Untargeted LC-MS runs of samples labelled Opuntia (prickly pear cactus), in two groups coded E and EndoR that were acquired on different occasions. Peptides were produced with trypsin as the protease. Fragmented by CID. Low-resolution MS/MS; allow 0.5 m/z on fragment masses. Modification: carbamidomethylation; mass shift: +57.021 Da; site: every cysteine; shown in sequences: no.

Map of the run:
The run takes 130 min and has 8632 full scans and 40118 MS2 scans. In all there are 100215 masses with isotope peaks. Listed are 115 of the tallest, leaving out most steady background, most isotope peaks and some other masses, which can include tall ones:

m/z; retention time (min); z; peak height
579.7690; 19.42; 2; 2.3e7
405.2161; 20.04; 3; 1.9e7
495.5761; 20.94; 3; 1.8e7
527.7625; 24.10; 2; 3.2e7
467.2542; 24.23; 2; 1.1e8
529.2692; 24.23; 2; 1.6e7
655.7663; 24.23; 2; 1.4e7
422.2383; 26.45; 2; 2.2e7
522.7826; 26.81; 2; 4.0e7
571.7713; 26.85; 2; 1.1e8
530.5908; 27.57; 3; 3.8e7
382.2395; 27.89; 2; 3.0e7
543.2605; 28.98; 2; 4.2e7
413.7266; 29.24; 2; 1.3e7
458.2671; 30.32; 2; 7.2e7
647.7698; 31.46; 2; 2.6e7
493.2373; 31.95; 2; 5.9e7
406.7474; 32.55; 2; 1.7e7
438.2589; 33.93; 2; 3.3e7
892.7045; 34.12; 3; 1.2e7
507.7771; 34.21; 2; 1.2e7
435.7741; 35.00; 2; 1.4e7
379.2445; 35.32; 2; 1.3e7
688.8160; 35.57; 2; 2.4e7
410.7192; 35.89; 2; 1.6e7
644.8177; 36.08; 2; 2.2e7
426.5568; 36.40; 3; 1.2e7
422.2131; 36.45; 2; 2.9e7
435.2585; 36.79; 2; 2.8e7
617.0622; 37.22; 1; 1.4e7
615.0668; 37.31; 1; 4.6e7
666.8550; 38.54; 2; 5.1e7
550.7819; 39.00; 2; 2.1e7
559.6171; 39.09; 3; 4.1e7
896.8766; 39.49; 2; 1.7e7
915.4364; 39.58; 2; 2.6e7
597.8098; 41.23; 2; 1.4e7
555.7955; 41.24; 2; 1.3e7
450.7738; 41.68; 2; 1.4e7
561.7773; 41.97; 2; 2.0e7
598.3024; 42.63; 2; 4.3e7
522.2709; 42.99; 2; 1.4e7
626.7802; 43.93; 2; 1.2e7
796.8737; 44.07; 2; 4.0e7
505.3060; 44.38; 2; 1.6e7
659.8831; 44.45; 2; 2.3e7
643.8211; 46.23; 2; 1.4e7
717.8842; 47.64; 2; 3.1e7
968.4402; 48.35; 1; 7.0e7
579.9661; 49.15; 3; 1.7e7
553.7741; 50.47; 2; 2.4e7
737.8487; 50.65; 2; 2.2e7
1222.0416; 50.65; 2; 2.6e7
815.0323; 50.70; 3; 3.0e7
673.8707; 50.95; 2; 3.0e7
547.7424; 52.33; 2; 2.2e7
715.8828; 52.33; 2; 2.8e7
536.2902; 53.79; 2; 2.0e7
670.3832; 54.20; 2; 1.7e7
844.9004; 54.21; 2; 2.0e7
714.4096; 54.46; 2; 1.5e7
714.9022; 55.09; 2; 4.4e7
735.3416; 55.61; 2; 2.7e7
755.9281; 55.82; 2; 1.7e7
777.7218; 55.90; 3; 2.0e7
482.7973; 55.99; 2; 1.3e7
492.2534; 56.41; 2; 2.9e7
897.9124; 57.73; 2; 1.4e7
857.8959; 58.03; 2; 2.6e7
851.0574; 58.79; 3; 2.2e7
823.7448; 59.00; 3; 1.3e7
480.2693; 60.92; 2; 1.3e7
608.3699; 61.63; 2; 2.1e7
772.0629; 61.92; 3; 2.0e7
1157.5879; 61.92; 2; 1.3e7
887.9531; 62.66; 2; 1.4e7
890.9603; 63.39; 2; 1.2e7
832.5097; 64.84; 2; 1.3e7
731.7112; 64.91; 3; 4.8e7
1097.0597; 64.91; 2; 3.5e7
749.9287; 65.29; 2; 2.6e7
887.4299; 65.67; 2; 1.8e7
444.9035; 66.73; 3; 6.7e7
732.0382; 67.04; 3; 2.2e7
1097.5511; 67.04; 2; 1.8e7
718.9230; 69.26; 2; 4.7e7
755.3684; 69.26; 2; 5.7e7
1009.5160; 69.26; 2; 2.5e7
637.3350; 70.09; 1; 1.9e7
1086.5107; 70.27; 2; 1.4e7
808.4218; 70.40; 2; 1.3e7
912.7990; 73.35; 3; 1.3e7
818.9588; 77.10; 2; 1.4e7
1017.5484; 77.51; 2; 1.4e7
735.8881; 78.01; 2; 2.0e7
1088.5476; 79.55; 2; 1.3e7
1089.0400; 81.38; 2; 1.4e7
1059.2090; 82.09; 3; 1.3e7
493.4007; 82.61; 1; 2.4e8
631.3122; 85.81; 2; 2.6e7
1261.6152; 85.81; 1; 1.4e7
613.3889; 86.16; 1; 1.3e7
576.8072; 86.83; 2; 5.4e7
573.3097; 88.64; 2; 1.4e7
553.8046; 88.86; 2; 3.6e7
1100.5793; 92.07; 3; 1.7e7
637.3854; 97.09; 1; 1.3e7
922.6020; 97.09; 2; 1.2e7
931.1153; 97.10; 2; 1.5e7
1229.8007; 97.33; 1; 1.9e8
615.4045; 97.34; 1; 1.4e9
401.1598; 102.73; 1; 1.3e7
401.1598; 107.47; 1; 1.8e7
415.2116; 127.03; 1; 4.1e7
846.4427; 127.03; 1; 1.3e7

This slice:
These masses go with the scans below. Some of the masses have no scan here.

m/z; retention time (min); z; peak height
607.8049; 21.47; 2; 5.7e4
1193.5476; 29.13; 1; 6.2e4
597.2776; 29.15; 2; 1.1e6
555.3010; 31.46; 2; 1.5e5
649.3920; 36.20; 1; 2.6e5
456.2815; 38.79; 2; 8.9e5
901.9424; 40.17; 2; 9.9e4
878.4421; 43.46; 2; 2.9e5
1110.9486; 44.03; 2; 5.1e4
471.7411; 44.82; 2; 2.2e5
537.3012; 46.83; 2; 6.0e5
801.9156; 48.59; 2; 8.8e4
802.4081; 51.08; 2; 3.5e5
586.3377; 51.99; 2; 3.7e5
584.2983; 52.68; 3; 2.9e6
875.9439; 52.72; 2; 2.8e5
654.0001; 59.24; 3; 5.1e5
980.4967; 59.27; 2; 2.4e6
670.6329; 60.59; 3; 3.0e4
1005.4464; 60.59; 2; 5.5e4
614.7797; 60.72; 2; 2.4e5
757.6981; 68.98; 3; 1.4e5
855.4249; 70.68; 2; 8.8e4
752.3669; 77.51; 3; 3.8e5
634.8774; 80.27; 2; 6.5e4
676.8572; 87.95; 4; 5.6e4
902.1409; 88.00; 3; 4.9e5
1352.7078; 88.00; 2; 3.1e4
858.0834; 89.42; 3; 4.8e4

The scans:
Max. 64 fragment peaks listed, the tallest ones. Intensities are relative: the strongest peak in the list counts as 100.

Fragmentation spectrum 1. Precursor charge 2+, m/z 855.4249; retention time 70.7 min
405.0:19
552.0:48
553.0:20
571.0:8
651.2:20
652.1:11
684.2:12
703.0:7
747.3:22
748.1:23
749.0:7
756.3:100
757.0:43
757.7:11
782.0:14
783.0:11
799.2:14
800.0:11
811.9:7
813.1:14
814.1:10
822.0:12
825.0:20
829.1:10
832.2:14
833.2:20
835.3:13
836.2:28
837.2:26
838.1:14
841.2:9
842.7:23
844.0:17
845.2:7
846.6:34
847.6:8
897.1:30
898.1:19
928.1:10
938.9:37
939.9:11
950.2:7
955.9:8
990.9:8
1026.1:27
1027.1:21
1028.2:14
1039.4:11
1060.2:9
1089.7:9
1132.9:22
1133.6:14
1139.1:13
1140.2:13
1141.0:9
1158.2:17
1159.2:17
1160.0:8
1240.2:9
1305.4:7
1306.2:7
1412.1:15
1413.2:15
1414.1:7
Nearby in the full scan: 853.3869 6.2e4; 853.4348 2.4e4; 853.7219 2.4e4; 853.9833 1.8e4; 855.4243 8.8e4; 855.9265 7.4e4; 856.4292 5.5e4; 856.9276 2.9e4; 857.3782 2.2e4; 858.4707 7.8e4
Peaks accounted for: 405.0 -> y4 | 552.0 -> y5 | 651.2 -> y6 | 782.0 -> y7 | 897.1 -> y8 | 1026.1 -> y9 | 1139.1 -> y10 | 1240.2 -> y11 | 756.3 -> y14++ | 571.0 -> b6 | 684.2 -> b7 | 813.1 -> b8 | 928.1 -> b9 | 1158.2 -> b11 | 1305.4 -> b12 | 846.6 -> prec-H2O++ | 898.1 -> y8 13C | 1027.1 -> y9 13C
Candidate peptides: {"VVVGDTLEDMVFNSGK": "almost certain, 99%"}

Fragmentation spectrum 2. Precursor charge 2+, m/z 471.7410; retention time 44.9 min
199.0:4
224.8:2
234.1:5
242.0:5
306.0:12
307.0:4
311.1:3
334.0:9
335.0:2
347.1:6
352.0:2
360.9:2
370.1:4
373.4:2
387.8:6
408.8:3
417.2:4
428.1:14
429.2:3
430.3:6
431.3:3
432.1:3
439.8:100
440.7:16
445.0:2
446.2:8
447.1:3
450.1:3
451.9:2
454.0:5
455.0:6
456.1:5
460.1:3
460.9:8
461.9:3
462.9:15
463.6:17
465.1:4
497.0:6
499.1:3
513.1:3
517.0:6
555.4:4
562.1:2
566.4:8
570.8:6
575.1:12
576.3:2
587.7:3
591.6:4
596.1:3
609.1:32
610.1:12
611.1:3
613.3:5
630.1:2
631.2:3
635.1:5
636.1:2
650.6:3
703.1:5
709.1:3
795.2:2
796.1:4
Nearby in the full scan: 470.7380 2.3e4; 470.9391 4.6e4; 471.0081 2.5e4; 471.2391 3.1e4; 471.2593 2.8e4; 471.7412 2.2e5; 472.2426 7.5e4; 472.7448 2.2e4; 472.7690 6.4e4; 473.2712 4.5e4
Peaks accounted for: 234.1 -> y2 | 347.1 -> y3 | 446.2 -> y4 | 609.1 -> y5 | 334.0 -> b2 | 497.0 -> b3 | 596.1 -> b4 | 709.1 -> b5 | 428.1 -> y4-H2O | 306.0 -> a2 | 462.9 -> prec-H2O++ | 463.6 -> prec-NH3++ | 447.1 -> y4 13C | 610.1 -> y5 13C
Candidate peptides: {"M[Oxidation]WYVLSK": "almost certain, 99%"}

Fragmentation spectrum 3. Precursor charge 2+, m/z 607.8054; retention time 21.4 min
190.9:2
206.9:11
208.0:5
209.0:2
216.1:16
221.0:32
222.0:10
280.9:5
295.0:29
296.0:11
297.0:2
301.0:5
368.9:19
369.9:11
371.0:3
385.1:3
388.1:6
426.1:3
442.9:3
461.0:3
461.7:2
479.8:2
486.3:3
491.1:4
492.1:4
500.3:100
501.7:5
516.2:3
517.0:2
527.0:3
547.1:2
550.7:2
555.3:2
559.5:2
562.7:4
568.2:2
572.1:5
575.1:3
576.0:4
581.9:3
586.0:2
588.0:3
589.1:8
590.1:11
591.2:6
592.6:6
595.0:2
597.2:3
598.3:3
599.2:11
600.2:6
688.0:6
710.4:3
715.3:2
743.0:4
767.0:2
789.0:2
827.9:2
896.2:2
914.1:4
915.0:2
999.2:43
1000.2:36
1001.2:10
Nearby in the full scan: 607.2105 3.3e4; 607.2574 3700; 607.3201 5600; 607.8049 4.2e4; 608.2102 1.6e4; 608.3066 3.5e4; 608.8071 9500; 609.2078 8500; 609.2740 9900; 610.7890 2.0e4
Peaks accounted for: 301.0 -> y3 | 388.1 -> y4 | 516.2 -> y6 | 999.2 -> y11 | 500.3 -> y11++ | 216.1 -> b2 | 426.1 -> b4 | 295.0 -> b3-H2O | 896.2 -> b10-H2O
Candidate peptides: {"SQPLTGDGASPGK": "highly likely, 95%"}

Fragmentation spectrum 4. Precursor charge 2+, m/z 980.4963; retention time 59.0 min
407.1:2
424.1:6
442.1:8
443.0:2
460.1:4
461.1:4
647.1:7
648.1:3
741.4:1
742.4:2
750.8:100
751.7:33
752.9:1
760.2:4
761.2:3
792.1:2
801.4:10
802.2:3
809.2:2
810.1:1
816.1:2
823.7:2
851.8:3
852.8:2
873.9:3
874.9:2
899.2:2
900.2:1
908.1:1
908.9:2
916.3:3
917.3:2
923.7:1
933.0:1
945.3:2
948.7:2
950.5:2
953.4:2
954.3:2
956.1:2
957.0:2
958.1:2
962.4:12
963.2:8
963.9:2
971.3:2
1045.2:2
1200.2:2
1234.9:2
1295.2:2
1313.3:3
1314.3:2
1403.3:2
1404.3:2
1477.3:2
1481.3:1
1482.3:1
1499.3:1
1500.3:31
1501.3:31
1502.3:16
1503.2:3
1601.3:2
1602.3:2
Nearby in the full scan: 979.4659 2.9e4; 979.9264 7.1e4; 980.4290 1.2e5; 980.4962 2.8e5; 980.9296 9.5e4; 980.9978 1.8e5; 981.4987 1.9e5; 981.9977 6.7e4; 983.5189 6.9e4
Peaks accounted for: 461.1 -> y4 | 647.1 -> y5 | 760.2 -> y6 | 916.3 -> y8 | 1500.3 -> y13 | 750.8 -> y13++ | 801.4 -> y14++ | 851.8 -> y15++ | 460.1 -> b5 | 1200.2 -> b12 | 1313.3 -> b13 | 442.1 -> b5-H2O | 971.3 -> prec-H2O++ | 648.1 -> y5 13C | 917.3 -> y8 13C | 1314.3 -> b13 13C | 1501.3 -> y13 13C
Candidate peptides: {"GSLTTPPCTEGVIWTVNK": "almost certain, 99%"}

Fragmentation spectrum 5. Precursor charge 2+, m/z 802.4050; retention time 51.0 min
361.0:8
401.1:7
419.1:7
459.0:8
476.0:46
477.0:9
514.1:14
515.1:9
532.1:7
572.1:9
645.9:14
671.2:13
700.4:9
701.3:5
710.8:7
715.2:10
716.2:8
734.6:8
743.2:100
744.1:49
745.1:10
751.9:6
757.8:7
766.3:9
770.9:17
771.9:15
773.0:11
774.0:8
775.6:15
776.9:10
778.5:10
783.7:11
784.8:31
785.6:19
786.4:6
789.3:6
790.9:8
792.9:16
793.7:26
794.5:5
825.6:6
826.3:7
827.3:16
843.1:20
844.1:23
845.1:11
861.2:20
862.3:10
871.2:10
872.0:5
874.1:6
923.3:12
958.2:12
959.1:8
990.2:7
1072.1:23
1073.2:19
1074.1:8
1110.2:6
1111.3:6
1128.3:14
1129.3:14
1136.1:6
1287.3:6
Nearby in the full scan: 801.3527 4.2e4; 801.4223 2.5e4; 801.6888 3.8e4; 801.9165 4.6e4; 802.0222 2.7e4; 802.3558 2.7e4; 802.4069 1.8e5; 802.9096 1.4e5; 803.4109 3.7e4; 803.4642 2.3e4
Peaks accounted for: 361.0 -> y3 | 476.0 -> y4 | 743.2 -> y7 | 871.2 -> y8 | 1072.1 -> y10 | 700.4 -> y13++ | 419.1 -> b4 | 532.1 -> b5 | 861.2 -> b8 | 1128.3 -> b11 | 459.0 -> y4-NH3 | 514.1 -> b5-H2O | 715.2 -> b7-H2O | 843.1 -> b8-H2O | 844.1 -> b8-NH3 | 1110.2 -> b11-H2O | 958.2 -> y9 or b9 | 477.0 -> y4 13C | 744.1 -> y7 13C | 845.1 -> b8-NH3 13C | 862.3 -> b8 13C | 872.0 -> y8 13C | 1073.2 -> y10 13C
Candidate peptides: {"GFLTINSQPAVN[Deamidated]GER": "highly likely, 95%"}

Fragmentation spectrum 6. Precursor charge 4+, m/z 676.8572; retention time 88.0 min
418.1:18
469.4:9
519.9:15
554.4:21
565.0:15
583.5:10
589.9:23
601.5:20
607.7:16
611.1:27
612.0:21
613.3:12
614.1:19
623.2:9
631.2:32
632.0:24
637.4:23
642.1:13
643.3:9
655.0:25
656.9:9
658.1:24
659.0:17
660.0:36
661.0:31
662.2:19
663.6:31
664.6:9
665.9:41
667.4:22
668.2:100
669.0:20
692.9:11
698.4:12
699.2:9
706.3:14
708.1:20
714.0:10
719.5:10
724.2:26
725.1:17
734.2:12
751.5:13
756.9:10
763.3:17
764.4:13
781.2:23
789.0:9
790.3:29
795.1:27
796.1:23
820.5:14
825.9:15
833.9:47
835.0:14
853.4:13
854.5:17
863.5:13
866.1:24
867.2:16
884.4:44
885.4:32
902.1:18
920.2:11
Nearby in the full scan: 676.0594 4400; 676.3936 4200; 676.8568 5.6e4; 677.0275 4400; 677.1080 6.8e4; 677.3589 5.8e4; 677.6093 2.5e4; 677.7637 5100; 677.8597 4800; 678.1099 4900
Peaks accounted for: 565.0 -> y5 | 795.1 -> y7 | 866.1 -> y8 | 833.9 -> y16++ | 884.4 -> y17++ | 611.1 -> b6 | 781.2 -> b8 | 724.2 -> b7 or y14-H2O++ | 790.3 -> y15++ or b17-H2O++ | 867.2 -> y8 13C
Candidate peptides: {"LDGLVIIGGVTSNTDAAQLAETFAEAK": "almost certain, 99%"}

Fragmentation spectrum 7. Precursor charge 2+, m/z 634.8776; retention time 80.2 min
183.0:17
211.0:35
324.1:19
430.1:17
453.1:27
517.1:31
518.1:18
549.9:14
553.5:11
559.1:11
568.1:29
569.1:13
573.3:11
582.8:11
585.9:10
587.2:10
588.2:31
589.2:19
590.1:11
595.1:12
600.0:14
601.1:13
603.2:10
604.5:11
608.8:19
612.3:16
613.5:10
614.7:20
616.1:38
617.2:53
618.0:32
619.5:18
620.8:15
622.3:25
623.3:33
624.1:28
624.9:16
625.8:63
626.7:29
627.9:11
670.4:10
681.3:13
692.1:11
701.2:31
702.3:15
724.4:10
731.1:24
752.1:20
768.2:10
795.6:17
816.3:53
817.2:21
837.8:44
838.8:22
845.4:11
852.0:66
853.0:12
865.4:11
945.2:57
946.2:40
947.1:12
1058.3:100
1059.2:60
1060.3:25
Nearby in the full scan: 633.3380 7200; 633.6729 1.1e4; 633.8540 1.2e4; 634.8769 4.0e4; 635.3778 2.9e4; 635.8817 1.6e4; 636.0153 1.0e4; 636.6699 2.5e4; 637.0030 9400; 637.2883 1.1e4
Peaks accounted for: 430.1 -> y4 | 517.1 -> y5 | 588.2 -> y6 | 701.2 -> y7 | 816.3 -> y8 | 945.2 -> y9 | 1058.3 -> y10 | 211.0 -> b2 | 324.1 -> b3 | 453.1 -> b4 | 568.1 -> b5 | 681.3 -> b6 | 183.0 -> a2 | 625.8 -> prec-H2O++ | 569.1 -> b5 13C | 702.3 -> y7 13C | 817.2 -> y8 13C | 946.2 -> y9 13C | 1059.2 -> y10 13C
Candidate peptides: {"PLLEDLASGLLK": "almost certain, 99%"}

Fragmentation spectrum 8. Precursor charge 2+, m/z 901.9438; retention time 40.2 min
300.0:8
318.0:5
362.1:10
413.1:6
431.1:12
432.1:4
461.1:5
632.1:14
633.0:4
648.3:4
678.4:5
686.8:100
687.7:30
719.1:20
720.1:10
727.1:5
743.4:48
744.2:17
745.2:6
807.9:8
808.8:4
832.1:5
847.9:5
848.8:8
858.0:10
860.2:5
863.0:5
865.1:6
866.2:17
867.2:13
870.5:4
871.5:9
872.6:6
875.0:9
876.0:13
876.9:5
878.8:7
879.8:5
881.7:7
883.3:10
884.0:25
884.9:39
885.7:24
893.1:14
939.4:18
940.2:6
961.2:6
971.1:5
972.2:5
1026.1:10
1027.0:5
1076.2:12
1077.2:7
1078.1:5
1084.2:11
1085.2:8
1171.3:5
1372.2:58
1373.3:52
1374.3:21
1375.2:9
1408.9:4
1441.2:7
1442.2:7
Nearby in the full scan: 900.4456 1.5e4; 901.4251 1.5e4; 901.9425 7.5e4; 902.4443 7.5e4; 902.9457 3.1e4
Peaks accounted for: 362.1 -> y4 | 461.1 -> y5 | 632.1 -> y7 | 719.1 -> y8 | 832.1 -> y9 | 961.2 -> y10 | 1076.2 -> y11 | 1372.2 -> y14 | 686.8 -> y14++ | 743.4 -> y15++ | 807.9 -> y16++ | 318.0 -> b3 | 431.1 -> b4 | 727.1 -> b7 | 971.1 -> b9 | 1084.2 -> b10 | 1171.3 -> b11 | 300.0 -> b3-H2O | 413.1 -> b4-H2O | 432.1 -> b4 13C | 633.0 -> y7 13C | 720.1 -> y8 13C | 1077.2 -> y11 13C | 1085.2 -> b10 13C | 1373.3 -> y14 13C
Candidate peptides: {"STELPAQDEISGNVGASK": "almost certain, 99%"}

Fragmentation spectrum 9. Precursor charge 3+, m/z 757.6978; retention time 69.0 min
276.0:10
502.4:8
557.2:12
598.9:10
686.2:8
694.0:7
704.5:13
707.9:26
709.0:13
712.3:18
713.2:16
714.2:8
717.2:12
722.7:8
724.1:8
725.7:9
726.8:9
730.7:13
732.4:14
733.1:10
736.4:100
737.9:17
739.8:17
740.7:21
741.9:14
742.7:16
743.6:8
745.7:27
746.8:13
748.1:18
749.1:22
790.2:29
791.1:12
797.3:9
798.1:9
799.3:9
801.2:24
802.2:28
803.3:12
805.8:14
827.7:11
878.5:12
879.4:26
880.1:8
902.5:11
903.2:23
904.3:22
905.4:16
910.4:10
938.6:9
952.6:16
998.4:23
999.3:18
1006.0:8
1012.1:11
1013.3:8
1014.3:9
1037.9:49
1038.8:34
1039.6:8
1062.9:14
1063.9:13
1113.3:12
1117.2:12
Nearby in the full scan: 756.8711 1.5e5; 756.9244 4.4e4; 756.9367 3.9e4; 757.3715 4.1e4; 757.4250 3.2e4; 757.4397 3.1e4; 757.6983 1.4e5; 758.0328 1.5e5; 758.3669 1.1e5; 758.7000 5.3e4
Peaks accounted for: 276.0 -> y2 | 790.2 -> y6 | 903.2 -> y7 | 1113.3 -> y9 | 557.2 -> y9++ | 797.3 -> y13++ | 952.6 -> y15++ | 1037.9 -> y17++ | 749.1 -> b7 | 1062.9 -> b18++ | 998.4 -> b17++ or y8-H2O | 791.1 -> y6 13C
Candidate peptides: {"PVGNFYAFDM[Oxidation]PLLYVHDEK": "almost certain, 99%"}

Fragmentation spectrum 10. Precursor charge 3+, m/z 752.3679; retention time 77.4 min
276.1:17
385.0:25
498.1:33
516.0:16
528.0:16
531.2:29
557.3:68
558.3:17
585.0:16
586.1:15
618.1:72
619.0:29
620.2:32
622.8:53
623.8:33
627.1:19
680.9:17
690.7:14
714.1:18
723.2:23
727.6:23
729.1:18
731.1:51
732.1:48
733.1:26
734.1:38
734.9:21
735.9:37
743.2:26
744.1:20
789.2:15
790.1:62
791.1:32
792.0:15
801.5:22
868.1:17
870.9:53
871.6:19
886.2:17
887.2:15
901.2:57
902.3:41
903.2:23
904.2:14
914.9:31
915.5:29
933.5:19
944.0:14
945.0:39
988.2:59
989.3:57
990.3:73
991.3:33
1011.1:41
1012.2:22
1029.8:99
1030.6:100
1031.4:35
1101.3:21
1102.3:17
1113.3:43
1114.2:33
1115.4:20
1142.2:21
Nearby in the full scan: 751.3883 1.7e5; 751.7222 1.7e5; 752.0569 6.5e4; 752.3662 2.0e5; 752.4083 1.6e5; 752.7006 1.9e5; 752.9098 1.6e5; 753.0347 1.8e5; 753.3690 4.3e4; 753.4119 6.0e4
Compared with scan 9, this peptide measures about 15.99 Da lighter. Recurring here: scan 9's y2, y6, y9 and y9++. Moved by the same mass, divided by the ion's charge: scan 9's y13++ to 789.2, y17++ to 1029.8.
Peaks accounted for: 276.1 -> y2 | 528.0 -> y4 | 627.1 -> y5 | 790.1 -> y6 | 1113.3 -> y9 | 557.3 -> y9++ | 622.8 -> y10++ | 789.2 -> y13++ | 870.9 -> y14++ | 1029.8 -> y17++ | 1011.1 -> b9 | 1142.2 -> b10 | 620.2 -> b11++ | 990.3 -> b17++ | 886.2 -> y7-NH3 | 731.1 -> b7-H2O | 791.1 -> y6 13C | 1012.2 -> b9 13C | 1114.2 -> y9 13C
Candidate peptides: {"PVGNFYAFDMPLLYVHDEK": "almost certain, 99%"}

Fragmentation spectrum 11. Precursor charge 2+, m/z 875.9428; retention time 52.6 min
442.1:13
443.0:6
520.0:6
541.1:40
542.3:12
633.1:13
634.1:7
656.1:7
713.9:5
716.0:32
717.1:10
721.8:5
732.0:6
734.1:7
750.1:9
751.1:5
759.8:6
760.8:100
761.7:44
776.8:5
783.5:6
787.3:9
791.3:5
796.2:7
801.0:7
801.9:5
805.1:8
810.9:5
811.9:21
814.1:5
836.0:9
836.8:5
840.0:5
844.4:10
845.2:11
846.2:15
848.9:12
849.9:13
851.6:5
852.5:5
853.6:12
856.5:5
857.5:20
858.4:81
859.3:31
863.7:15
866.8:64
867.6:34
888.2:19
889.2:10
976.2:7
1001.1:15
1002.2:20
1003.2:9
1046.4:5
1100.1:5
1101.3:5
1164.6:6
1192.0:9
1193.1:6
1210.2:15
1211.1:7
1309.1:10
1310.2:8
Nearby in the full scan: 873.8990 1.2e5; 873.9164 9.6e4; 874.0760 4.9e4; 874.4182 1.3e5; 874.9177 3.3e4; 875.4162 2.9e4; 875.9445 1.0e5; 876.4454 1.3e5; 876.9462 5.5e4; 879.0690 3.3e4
Peaks accounted for: 442.1 -> y4 | 541.1 -> y5 | 656.1 -> y6 | 787.3 -> y7 | 888.2 -> y8 | 1001.1 -> y9 | 760.8 -> y14++ | 750.1 -> b7 | 1210.2 -> b11 | 1309.1 -> b12 | 633.1 -> b6-H2O | 732.0 -> b7-H2O | 845.2 -> b8-H2O | 866.8 -> prec-H2O++ | 542.3 -> y5 13C | 634.1 -> b6-H2O 13C | 751.1 -> b7 13C | 889.2 -> y8 13C | 1211.1 -> b11 13C | 1310.2 -> b12 13C
Candidate peptides: {"ETPEGHVITMDVPGLR": "almost certain, 99%"}

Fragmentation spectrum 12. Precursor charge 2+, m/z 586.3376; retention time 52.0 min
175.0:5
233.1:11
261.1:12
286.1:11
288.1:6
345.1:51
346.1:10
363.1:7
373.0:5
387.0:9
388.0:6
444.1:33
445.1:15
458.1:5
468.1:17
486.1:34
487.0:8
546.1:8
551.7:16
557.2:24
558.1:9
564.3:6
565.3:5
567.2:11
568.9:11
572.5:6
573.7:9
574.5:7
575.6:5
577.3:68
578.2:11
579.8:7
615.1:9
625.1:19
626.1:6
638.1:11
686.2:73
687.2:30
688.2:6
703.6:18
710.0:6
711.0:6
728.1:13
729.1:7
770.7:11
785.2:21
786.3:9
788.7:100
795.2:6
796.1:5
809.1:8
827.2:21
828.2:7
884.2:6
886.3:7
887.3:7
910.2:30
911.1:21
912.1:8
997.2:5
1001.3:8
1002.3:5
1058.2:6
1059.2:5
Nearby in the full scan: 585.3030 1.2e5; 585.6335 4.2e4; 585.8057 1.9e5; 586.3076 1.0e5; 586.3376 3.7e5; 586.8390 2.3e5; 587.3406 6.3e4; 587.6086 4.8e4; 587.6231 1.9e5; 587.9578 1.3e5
Peaks accounted for: 175.0 -> y1 | 288.1 -> y2 | 345.1 -> y3 | 444.1 -> y4 | 557.2 -> y5 | 686.2 -> y6 | 785.2 -> y7 | 886.3 -> y8 | 286.1 -> b3 | 387.0 -> b4 | 486.1 -> b5 | 615.1 -> b6 | 728.1 -> b7 | 827.2 -> b8 | 884.2 -> b9 | 997.2 -> b10 | 468.1 -> b5-H2O | 458.1 -> a5 | 577.3 -> prec-H2O++ | 487.0 -> b5 13C | 558.1 -> y5 13C | 687.2 -> y6 13C | 729.1 -> b7 13C | 786.3 -> y7 13C | 828.2 -> b8 13C
Candidate peptides: {"IGDTVEIVGLR": "almost certain, 99%"}

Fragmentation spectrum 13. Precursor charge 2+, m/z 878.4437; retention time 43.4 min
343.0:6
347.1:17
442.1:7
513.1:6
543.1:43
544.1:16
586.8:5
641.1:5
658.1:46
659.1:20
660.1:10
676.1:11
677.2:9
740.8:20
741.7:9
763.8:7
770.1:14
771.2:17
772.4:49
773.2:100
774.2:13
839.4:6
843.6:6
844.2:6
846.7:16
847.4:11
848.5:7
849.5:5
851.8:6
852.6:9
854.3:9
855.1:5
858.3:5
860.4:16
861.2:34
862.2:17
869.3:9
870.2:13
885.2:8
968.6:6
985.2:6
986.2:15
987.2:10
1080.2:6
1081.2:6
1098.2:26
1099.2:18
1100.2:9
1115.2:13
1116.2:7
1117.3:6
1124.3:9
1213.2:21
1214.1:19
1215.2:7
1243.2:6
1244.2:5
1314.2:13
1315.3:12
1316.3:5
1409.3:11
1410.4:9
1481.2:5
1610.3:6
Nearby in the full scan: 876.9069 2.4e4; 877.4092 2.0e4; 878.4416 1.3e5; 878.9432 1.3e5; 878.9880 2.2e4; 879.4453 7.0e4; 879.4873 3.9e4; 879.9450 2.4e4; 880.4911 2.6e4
Peaks accounted for: 347.1 -> y3 | 543.1 -> y5 | 658.1 -> y6 | 771.2 -> y7 | 885.2 -> y8 | 986.2 -> y9 | 1115.2 -> y10 | 1243.2 -> y11 | 1314.2 -> y12 | 343.0 -> b3 | 442.1 -> b4 | 513.1 -> b5 | 770.1 -> b7 | 985.2 -> b9 | 1098.2 -> b10 | 1213.2 -> b11 | 1409.3 -> b13 | 854.3 -> b8-NH3 | 1080.2 -> b10-H2O | 869.3 -> prec-H2O++ | 544.1 -> y5 13C | 659.1 -> y6 13C | 855.1 -> b8-NH3 13C | 987.2 -> y9 13C | 1099.2 -> b10 13C | 1116.2 -> y10 13C | 1214.1 -> b11 13C | 1244.2 -> y11 13C | 1315.3 -> y12 13C | 1410.4 -> b13 13C
Candidate peptides: {"NVEVAQETNLDPVAEK": "almost certain, 99%"}

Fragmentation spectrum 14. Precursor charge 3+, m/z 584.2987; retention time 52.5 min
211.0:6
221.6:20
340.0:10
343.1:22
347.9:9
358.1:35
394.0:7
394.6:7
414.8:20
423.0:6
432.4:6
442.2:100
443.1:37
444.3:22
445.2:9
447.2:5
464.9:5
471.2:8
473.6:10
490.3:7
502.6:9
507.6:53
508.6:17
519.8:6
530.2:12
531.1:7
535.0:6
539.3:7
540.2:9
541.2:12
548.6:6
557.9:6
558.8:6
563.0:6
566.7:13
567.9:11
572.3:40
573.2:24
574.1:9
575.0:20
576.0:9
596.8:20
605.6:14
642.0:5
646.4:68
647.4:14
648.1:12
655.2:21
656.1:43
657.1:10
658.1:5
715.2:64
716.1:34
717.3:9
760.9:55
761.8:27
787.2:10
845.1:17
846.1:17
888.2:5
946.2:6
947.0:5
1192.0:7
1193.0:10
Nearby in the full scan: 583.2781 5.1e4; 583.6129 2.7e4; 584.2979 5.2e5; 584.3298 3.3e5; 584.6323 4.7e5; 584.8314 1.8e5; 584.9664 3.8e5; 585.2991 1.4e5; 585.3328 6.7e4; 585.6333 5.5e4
The same neutral mass as scan 11, in a different charge state and at about the same time. Shared peaks include scan 11's y4, y5, y6, y7 and y14++.
Peaks accounted for: 442.2 -> y4 | 221.6 -> y4++ | 541.2 -> y5 | 656.1 -> y6 | 787.2 -> y7 | 648.1 -> y12++ | 760.9 -> y14++ | 507.6 -> y14+++ | 548.6 -> b10++ | 605.6 -> b11++ | 655.2 -> b12++ | 473.6 -> b9-H2O++ | 539.3 -> b10-H2O++ | 596.8 -> b11-H2O++ | 646.4 -> b12-H2O++ | 443.1 -> y4 13C | 657.1 -> y6 13C
Candidate peptides: {"ETPEGHVITMDVPGLR": "highly likely, 90%"}

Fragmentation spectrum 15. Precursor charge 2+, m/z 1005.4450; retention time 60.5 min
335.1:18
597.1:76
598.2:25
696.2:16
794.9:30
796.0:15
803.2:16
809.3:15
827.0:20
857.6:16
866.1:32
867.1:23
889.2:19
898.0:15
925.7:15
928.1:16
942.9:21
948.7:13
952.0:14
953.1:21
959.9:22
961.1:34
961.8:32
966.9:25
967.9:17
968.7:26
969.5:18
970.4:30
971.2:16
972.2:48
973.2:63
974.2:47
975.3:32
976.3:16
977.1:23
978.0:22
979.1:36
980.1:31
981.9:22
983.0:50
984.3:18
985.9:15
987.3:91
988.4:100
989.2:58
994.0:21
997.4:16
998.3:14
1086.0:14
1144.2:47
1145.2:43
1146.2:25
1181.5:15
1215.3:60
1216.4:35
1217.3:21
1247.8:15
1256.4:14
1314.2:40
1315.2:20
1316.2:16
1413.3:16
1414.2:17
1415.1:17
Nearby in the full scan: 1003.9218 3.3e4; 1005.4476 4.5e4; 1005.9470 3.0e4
Peaks accounted for: 335.1 -> y3 | 597.1 -> y5 | 696.2 -> y6 | 809.3 -> y7 | 972.2 -> y8 | 1144.2 -> y10 | 1215.3 -> y11 | 794.9 -> b7 | 866.1 -> b8 | 1413.3 -> b13 | 598.2 -> y5 13C | 796.0 -> b7 13C | 1145.2 -> y10 13C | 1216.4 -> y11 13C | 1414.2 -> b13 13C
Candidate peptides: {"M[Oxidation]EDSGCVAGDYLVYVSTK": "almost certain, 99%"}

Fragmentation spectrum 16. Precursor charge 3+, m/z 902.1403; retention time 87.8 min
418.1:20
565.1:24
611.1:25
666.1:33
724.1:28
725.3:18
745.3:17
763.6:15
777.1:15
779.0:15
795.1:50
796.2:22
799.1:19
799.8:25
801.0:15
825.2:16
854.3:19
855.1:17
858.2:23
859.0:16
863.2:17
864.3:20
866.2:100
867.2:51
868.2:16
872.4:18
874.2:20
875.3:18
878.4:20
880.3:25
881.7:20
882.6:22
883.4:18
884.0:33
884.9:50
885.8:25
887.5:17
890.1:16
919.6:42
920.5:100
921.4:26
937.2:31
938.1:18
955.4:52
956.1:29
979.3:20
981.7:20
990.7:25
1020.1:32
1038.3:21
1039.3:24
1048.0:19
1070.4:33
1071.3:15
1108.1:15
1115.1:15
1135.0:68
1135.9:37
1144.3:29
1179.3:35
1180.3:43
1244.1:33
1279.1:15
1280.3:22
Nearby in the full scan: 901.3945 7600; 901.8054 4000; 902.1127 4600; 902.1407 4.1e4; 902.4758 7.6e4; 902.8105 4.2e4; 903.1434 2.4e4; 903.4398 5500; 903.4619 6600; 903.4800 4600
Same neutral mass as scan 6, in a different charge state and at about the same time. Shared peaks include that scan's b6, y5, y7, y8 and y17++.
Peaks accounted for: 418.1 -> y4 | 565.1 -> y5 | 666.1 -> y6 | 795.1 -> y7 | 866.2 -> y8 | 979.3 -> y9 | 884.9 -> y17++ | 990.7 -> y20++ | 611.1 -> b6 | 724.1 -> b7 | 937.2 -> b10 | 1038.3 -> b11 | 799.1 -> b17++ | 863.2 -> b18++ | 920.5 -> b19++ | 955.4 -> b20++ | 1020.1 -> b21++ | 1070.4 -> b22++ | 1179.3 -> b24++ | 1244.1 -> b25++ | 777.1 -> y7-H2O | 854.3 -> b18-H2O++ | 1135.0 -> b23-H2O++ | 796.2 -> y7 13C | 867.2 -> y8 13C | 938.1 -> b10 13C
Candidate peptides: {"LDGLVIIGGVTSNTDAAQLAETFAEAK": "highly likely, 90%"}

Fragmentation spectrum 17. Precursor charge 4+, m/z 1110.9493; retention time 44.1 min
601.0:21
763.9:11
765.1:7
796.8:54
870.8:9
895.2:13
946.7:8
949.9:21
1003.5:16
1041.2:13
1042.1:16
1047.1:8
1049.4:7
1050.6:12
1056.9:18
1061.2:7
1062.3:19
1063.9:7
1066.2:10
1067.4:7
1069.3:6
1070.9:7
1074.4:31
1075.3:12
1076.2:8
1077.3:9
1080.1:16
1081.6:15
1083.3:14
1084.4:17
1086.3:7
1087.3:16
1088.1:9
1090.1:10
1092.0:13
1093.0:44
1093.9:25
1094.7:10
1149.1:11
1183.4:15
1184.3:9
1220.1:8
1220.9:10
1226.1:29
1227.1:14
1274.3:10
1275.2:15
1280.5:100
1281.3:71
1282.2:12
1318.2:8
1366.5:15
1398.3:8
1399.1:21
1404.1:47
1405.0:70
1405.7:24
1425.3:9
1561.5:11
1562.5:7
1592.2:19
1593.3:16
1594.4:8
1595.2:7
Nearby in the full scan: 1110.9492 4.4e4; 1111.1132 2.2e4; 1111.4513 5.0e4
Peaks accounted for: none made
Candidate peptides: unidentified

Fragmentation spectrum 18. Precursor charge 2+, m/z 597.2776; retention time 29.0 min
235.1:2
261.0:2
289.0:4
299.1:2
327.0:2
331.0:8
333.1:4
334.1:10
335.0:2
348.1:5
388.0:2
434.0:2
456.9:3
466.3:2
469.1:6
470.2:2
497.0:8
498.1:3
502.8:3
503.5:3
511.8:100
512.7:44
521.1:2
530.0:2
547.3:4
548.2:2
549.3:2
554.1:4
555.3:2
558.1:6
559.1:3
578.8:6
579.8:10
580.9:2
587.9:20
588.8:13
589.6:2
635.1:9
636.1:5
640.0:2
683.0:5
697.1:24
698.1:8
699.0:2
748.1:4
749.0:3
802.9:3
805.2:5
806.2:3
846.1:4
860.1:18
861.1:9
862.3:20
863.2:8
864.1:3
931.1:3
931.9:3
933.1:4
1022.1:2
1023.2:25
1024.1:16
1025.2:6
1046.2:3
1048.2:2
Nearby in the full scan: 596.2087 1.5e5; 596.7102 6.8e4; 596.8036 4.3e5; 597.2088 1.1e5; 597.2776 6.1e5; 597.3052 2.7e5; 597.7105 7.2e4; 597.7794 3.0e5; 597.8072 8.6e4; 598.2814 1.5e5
Peaks accounted for: 261.0 -> y2 | 348.1 -> y3 | 640.0 -> y5 | 697.1 -> y6 | 860.1 -> y7 | 1023.2 -> y8 | 511.8 -> y8++ | 334.1 -> b3 | 497.0 -> b4 | 554.1 -> b5 | 683.0 -> b6 | 846.1 -> b7 | 933.1 -> b8 | 331.0 -> y3-NH3 | 469.1 -> a4 | 587.9 -> prec-H2O++ | 498.1 -> b4 13C | 698.1 -> y6 13C | 861.1 -> y7 13C | 1024.1 -> y8 13C
Candidate peptides: {"AVYYGEYSNK": "almost certain, 99%"}

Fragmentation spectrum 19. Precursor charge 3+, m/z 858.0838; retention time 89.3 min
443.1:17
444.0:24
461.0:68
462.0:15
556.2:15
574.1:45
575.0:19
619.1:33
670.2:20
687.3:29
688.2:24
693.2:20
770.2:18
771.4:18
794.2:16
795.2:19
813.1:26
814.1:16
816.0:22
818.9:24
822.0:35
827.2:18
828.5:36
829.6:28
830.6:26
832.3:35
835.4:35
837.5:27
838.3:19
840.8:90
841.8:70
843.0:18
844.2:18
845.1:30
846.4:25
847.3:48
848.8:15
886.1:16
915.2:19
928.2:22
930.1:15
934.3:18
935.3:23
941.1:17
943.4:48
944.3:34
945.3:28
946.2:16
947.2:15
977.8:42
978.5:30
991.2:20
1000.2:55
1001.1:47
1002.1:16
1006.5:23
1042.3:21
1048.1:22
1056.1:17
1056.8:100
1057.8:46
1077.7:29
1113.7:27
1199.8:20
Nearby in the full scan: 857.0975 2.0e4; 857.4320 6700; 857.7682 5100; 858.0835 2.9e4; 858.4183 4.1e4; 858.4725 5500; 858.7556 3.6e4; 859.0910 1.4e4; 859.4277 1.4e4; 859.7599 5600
Peaks accounted for: 461.0 -> y4 | 574.1 -> y5 | 687.3 -> y6 | 693.2 -> b13++ | 794.2 -> b15++ | 943.4 -> b18++ | 1000.2 -> b19++ | 1056.8 -> b20++ | 1113.7 -> b21++ | 1199.8 -> b23++ | 443.1 -> y4-H2O | 444.0 -> y4-NH3 | 556.2 -> y5-H2O | 462.0 -> y4 13C | 575.0 -> y5 13C
Candidate peptides: {"IDDHMACAVAGIMSDANILINTAR": "more likely than not, 80%"}

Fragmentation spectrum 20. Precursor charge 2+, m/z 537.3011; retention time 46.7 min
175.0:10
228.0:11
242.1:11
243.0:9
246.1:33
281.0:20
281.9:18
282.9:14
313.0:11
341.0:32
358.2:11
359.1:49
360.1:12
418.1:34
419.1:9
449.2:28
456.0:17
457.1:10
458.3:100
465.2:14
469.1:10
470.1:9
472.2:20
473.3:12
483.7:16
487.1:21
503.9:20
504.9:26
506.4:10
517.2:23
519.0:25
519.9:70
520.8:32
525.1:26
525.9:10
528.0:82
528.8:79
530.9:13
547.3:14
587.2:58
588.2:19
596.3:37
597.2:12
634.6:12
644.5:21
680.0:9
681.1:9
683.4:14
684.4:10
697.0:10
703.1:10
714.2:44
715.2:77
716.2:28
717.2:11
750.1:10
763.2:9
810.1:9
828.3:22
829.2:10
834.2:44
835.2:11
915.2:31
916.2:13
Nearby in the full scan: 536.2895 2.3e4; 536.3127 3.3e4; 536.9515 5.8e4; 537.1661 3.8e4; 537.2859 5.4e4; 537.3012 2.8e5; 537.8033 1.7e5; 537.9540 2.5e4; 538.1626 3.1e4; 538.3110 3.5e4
Peaks accounted for: 175.0 -> y1 | 246.1 -> y2 | 472.2 -> y4 | 587.2 -> y5 | 358.2 -> y6++ | 915.2 -> y8 | 458.3 -> y8++ | 487.1 -> b5 | 469.1 -> b5-H2O | 228.0 -> b3-H2O or y2-H2O | 341.0 -> b4-H2O or y3-H2O | 359.1 -> y3 or b4 | 715.2 -> y6 or b7 | 828.3 -> b8 or y7 | 528.0 -> prec-H2O++ | 588.2 -> y5 13C | 916.2 -> y8 13C
Candidate peptides: {"SASLQDIIAR": "almost certain, 99%"}

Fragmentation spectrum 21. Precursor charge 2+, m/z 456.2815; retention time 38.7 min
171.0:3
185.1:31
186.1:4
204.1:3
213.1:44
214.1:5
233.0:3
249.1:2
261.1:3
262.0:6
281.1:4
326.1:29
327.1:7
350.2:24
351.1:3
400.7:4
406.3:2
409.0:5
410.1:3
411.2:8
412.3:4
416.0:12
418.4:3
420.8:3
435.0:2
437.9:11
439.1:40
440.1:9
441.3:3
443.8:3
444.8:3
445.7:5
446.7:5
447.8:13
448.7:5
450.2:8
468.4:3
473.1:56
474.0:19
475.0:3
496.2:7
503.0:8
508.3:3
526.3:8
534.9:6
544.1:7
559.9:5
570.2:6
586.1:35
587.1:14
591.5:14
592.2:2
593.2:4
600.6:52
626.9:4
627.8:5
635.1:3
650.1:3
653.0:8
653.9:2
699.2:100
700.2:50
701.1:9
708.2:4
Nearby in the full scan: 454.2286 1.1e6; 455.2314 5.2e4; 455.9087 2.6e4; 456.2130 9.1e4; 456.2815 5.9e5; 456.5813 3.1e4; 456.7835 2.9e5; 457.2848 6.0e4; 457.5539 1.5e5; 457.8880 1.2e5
Peaks accounted for: 204.1 -> y2 | 416.0 -> y4 | 473.1 -> y5 | 586.1 -> y6 | 699.2 -> y7 | 350.2 -> y7++ | 213.1 -> b2 | 326.1 -> b3 | 439.1 -> b4 | 496.2 -> b5 | 593.2 -> b6 | 708.2 -> b7 | 185.1 -> a2 | 440.1 -> b4 13C | 474.0 -> y5 13C | 587.1 -> y6 13C | 700.2 -> y7 13C
Candidate peptides: {"LVIIGPDGK": "almost certain, 99%"}

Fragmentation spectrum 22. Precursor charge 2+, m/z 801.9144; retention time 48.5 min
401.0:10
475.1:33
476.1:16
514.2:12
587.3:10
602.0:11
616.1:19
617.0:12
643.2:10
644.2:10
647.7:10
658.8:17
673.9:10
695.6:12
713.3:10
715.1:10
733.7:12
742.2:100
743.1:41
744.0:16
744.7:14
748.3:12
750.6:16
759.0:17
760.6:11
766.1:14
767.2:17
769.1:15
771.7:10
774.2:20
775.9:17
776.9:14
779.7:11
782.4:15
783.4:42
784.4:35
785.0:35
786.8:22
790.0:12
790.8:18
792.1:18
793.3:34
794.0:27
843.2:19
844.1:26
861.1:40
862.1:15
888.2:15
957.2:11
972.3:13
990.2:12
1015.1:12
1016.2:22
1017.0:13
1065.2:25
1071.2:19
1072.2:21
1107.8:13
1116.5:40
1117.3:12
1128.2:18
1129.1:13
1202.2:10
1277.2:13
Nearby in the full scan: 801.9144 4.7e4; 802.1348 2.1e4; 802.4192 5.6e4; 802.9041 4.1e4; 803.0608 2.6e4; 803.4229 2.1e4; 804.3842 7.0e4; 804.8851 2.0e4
Peaks accounted for: 475.1 -> y4 | 742.2 -> y7 | 957.2 -> y9 | 1071.2 -> y10 | 643.2 -> y12++ | 861.1 -> b8 | 1128.2 -> b11 | 401.0 -> b4-H2O | 514.2 -> b5-H2O | 715.1 -> b7-H2O | 843.2 -> b8-H2O | 844.1 -> b8-NH3 | 743.1 -> y7 13C | 862.1 -> b8 13C | 1129.1 -> b11 13C
Candidate peptides: {"GFLTINSQPAVNGER": "less likely, 35%"}

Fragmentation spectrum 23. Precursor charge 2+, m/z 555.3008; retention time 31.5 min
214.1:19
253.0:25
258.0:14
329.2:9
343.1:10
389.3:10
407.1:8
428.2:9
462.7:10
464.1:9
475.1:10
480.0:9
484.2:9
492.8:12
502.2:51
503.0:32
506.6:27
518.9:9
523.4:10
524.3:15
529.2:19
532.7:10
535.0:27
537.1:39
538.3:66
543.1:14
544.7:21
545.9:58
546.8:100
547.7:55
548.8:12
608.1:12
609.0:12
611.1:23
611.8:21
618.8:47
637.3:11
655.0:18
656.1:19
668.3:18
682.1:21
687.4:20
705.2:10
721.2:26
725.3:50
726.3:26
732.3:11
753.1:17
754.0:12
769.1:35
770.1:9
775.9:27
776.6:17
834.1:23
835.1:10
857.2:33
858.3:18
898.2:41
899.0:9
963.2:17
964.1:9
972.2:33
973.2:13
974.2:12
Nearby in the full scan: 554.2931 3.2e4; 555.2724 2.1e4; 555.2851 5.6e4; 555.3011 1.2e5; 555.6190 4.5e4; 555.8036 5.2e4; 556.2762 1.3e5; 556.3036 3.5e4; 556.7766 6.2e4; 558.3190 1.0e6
Peaks accounted for: 502.2 -> y4 | 857.2 -> y7 | 972.2 -> y8 | 253.0 -> b2 | 480.0 -> b4 | 608.1 -> b5 | 721.2 -> b6 | 834.1 -> b7 | 963.2 -> b8 | 258.0 -> y2-H2O | 545.9 -> prec-H2O++ | 835.1 -> b7 13C | 858.3 -> y7 13C | 964.1 -> b8 13C | 973.2 -> y8 13C
Candidate peptides: {"HDNLQLLEK": "more likely than not, 75%"}

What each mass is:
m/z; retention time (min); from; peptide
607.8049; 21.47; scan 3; SQPLTGDGASPGK
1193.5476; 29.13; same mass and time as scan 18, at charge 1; AVYYGEYSNK
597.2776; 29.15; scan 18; AVYYGEYSNK
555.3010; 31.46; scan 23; HDNLQLLEK (uncertain)
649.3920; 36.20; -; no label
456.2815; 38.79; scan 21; LVIIGPDGK
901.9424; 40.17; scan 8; STELPAQDEISGNVGASK
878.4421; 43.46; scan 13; NVEVAQETNLDPVAEK
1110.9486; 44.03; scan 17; no label
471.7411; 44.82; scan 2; M[Oxidation]WYVLSK
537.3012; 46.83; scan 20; SASLQDIIAR
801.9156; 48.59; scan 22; GFLTINSQPAVNGER (only a guess)
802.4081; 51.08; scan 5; GFLTINSQPAVN[Deamidated]GER
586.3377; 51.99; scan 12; IGDTVEIVGLR
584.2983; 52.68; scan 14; ETPEGHVITMDVPGLR
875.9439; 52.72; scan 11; ETPEGHVITMDVPGLR
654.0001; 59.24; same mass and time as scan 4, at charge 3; GSLTTPPCTEGVIWTVNK
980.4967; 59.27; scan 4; GSLTTPPCTEGVIWTVNK
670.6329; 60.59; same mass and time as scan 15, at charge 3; M[Oxidation]EDSGCVAGDYLVYVSTK
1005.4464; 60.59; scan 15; M[Oxidation]EDSGCVAGDYLVYVSTK
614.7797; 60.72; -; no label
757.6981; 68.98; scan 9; PVGNFYAFDM[Oxidation]PLLYVHDEK
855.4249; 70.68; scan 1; VVVGDTLEDMVFNSGK
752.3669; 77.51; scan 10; PVGNFYAFDMPLLYVHDEK
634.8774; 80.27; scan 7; PLLEDLASGLLK
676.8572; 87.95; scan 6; LDGLVIIGGVTSNTDAAQLAETFAEAK
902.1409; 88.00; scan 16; LDGLVIIGGVTSNTDAAQLAETFAEAK
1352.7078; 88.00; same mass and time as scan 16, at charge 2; LDGLVIIGGVTSNTDAAQLAETFAEAK
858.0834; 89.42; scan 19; IDDHMACAVAGIMSDANILINTAR (uncertain)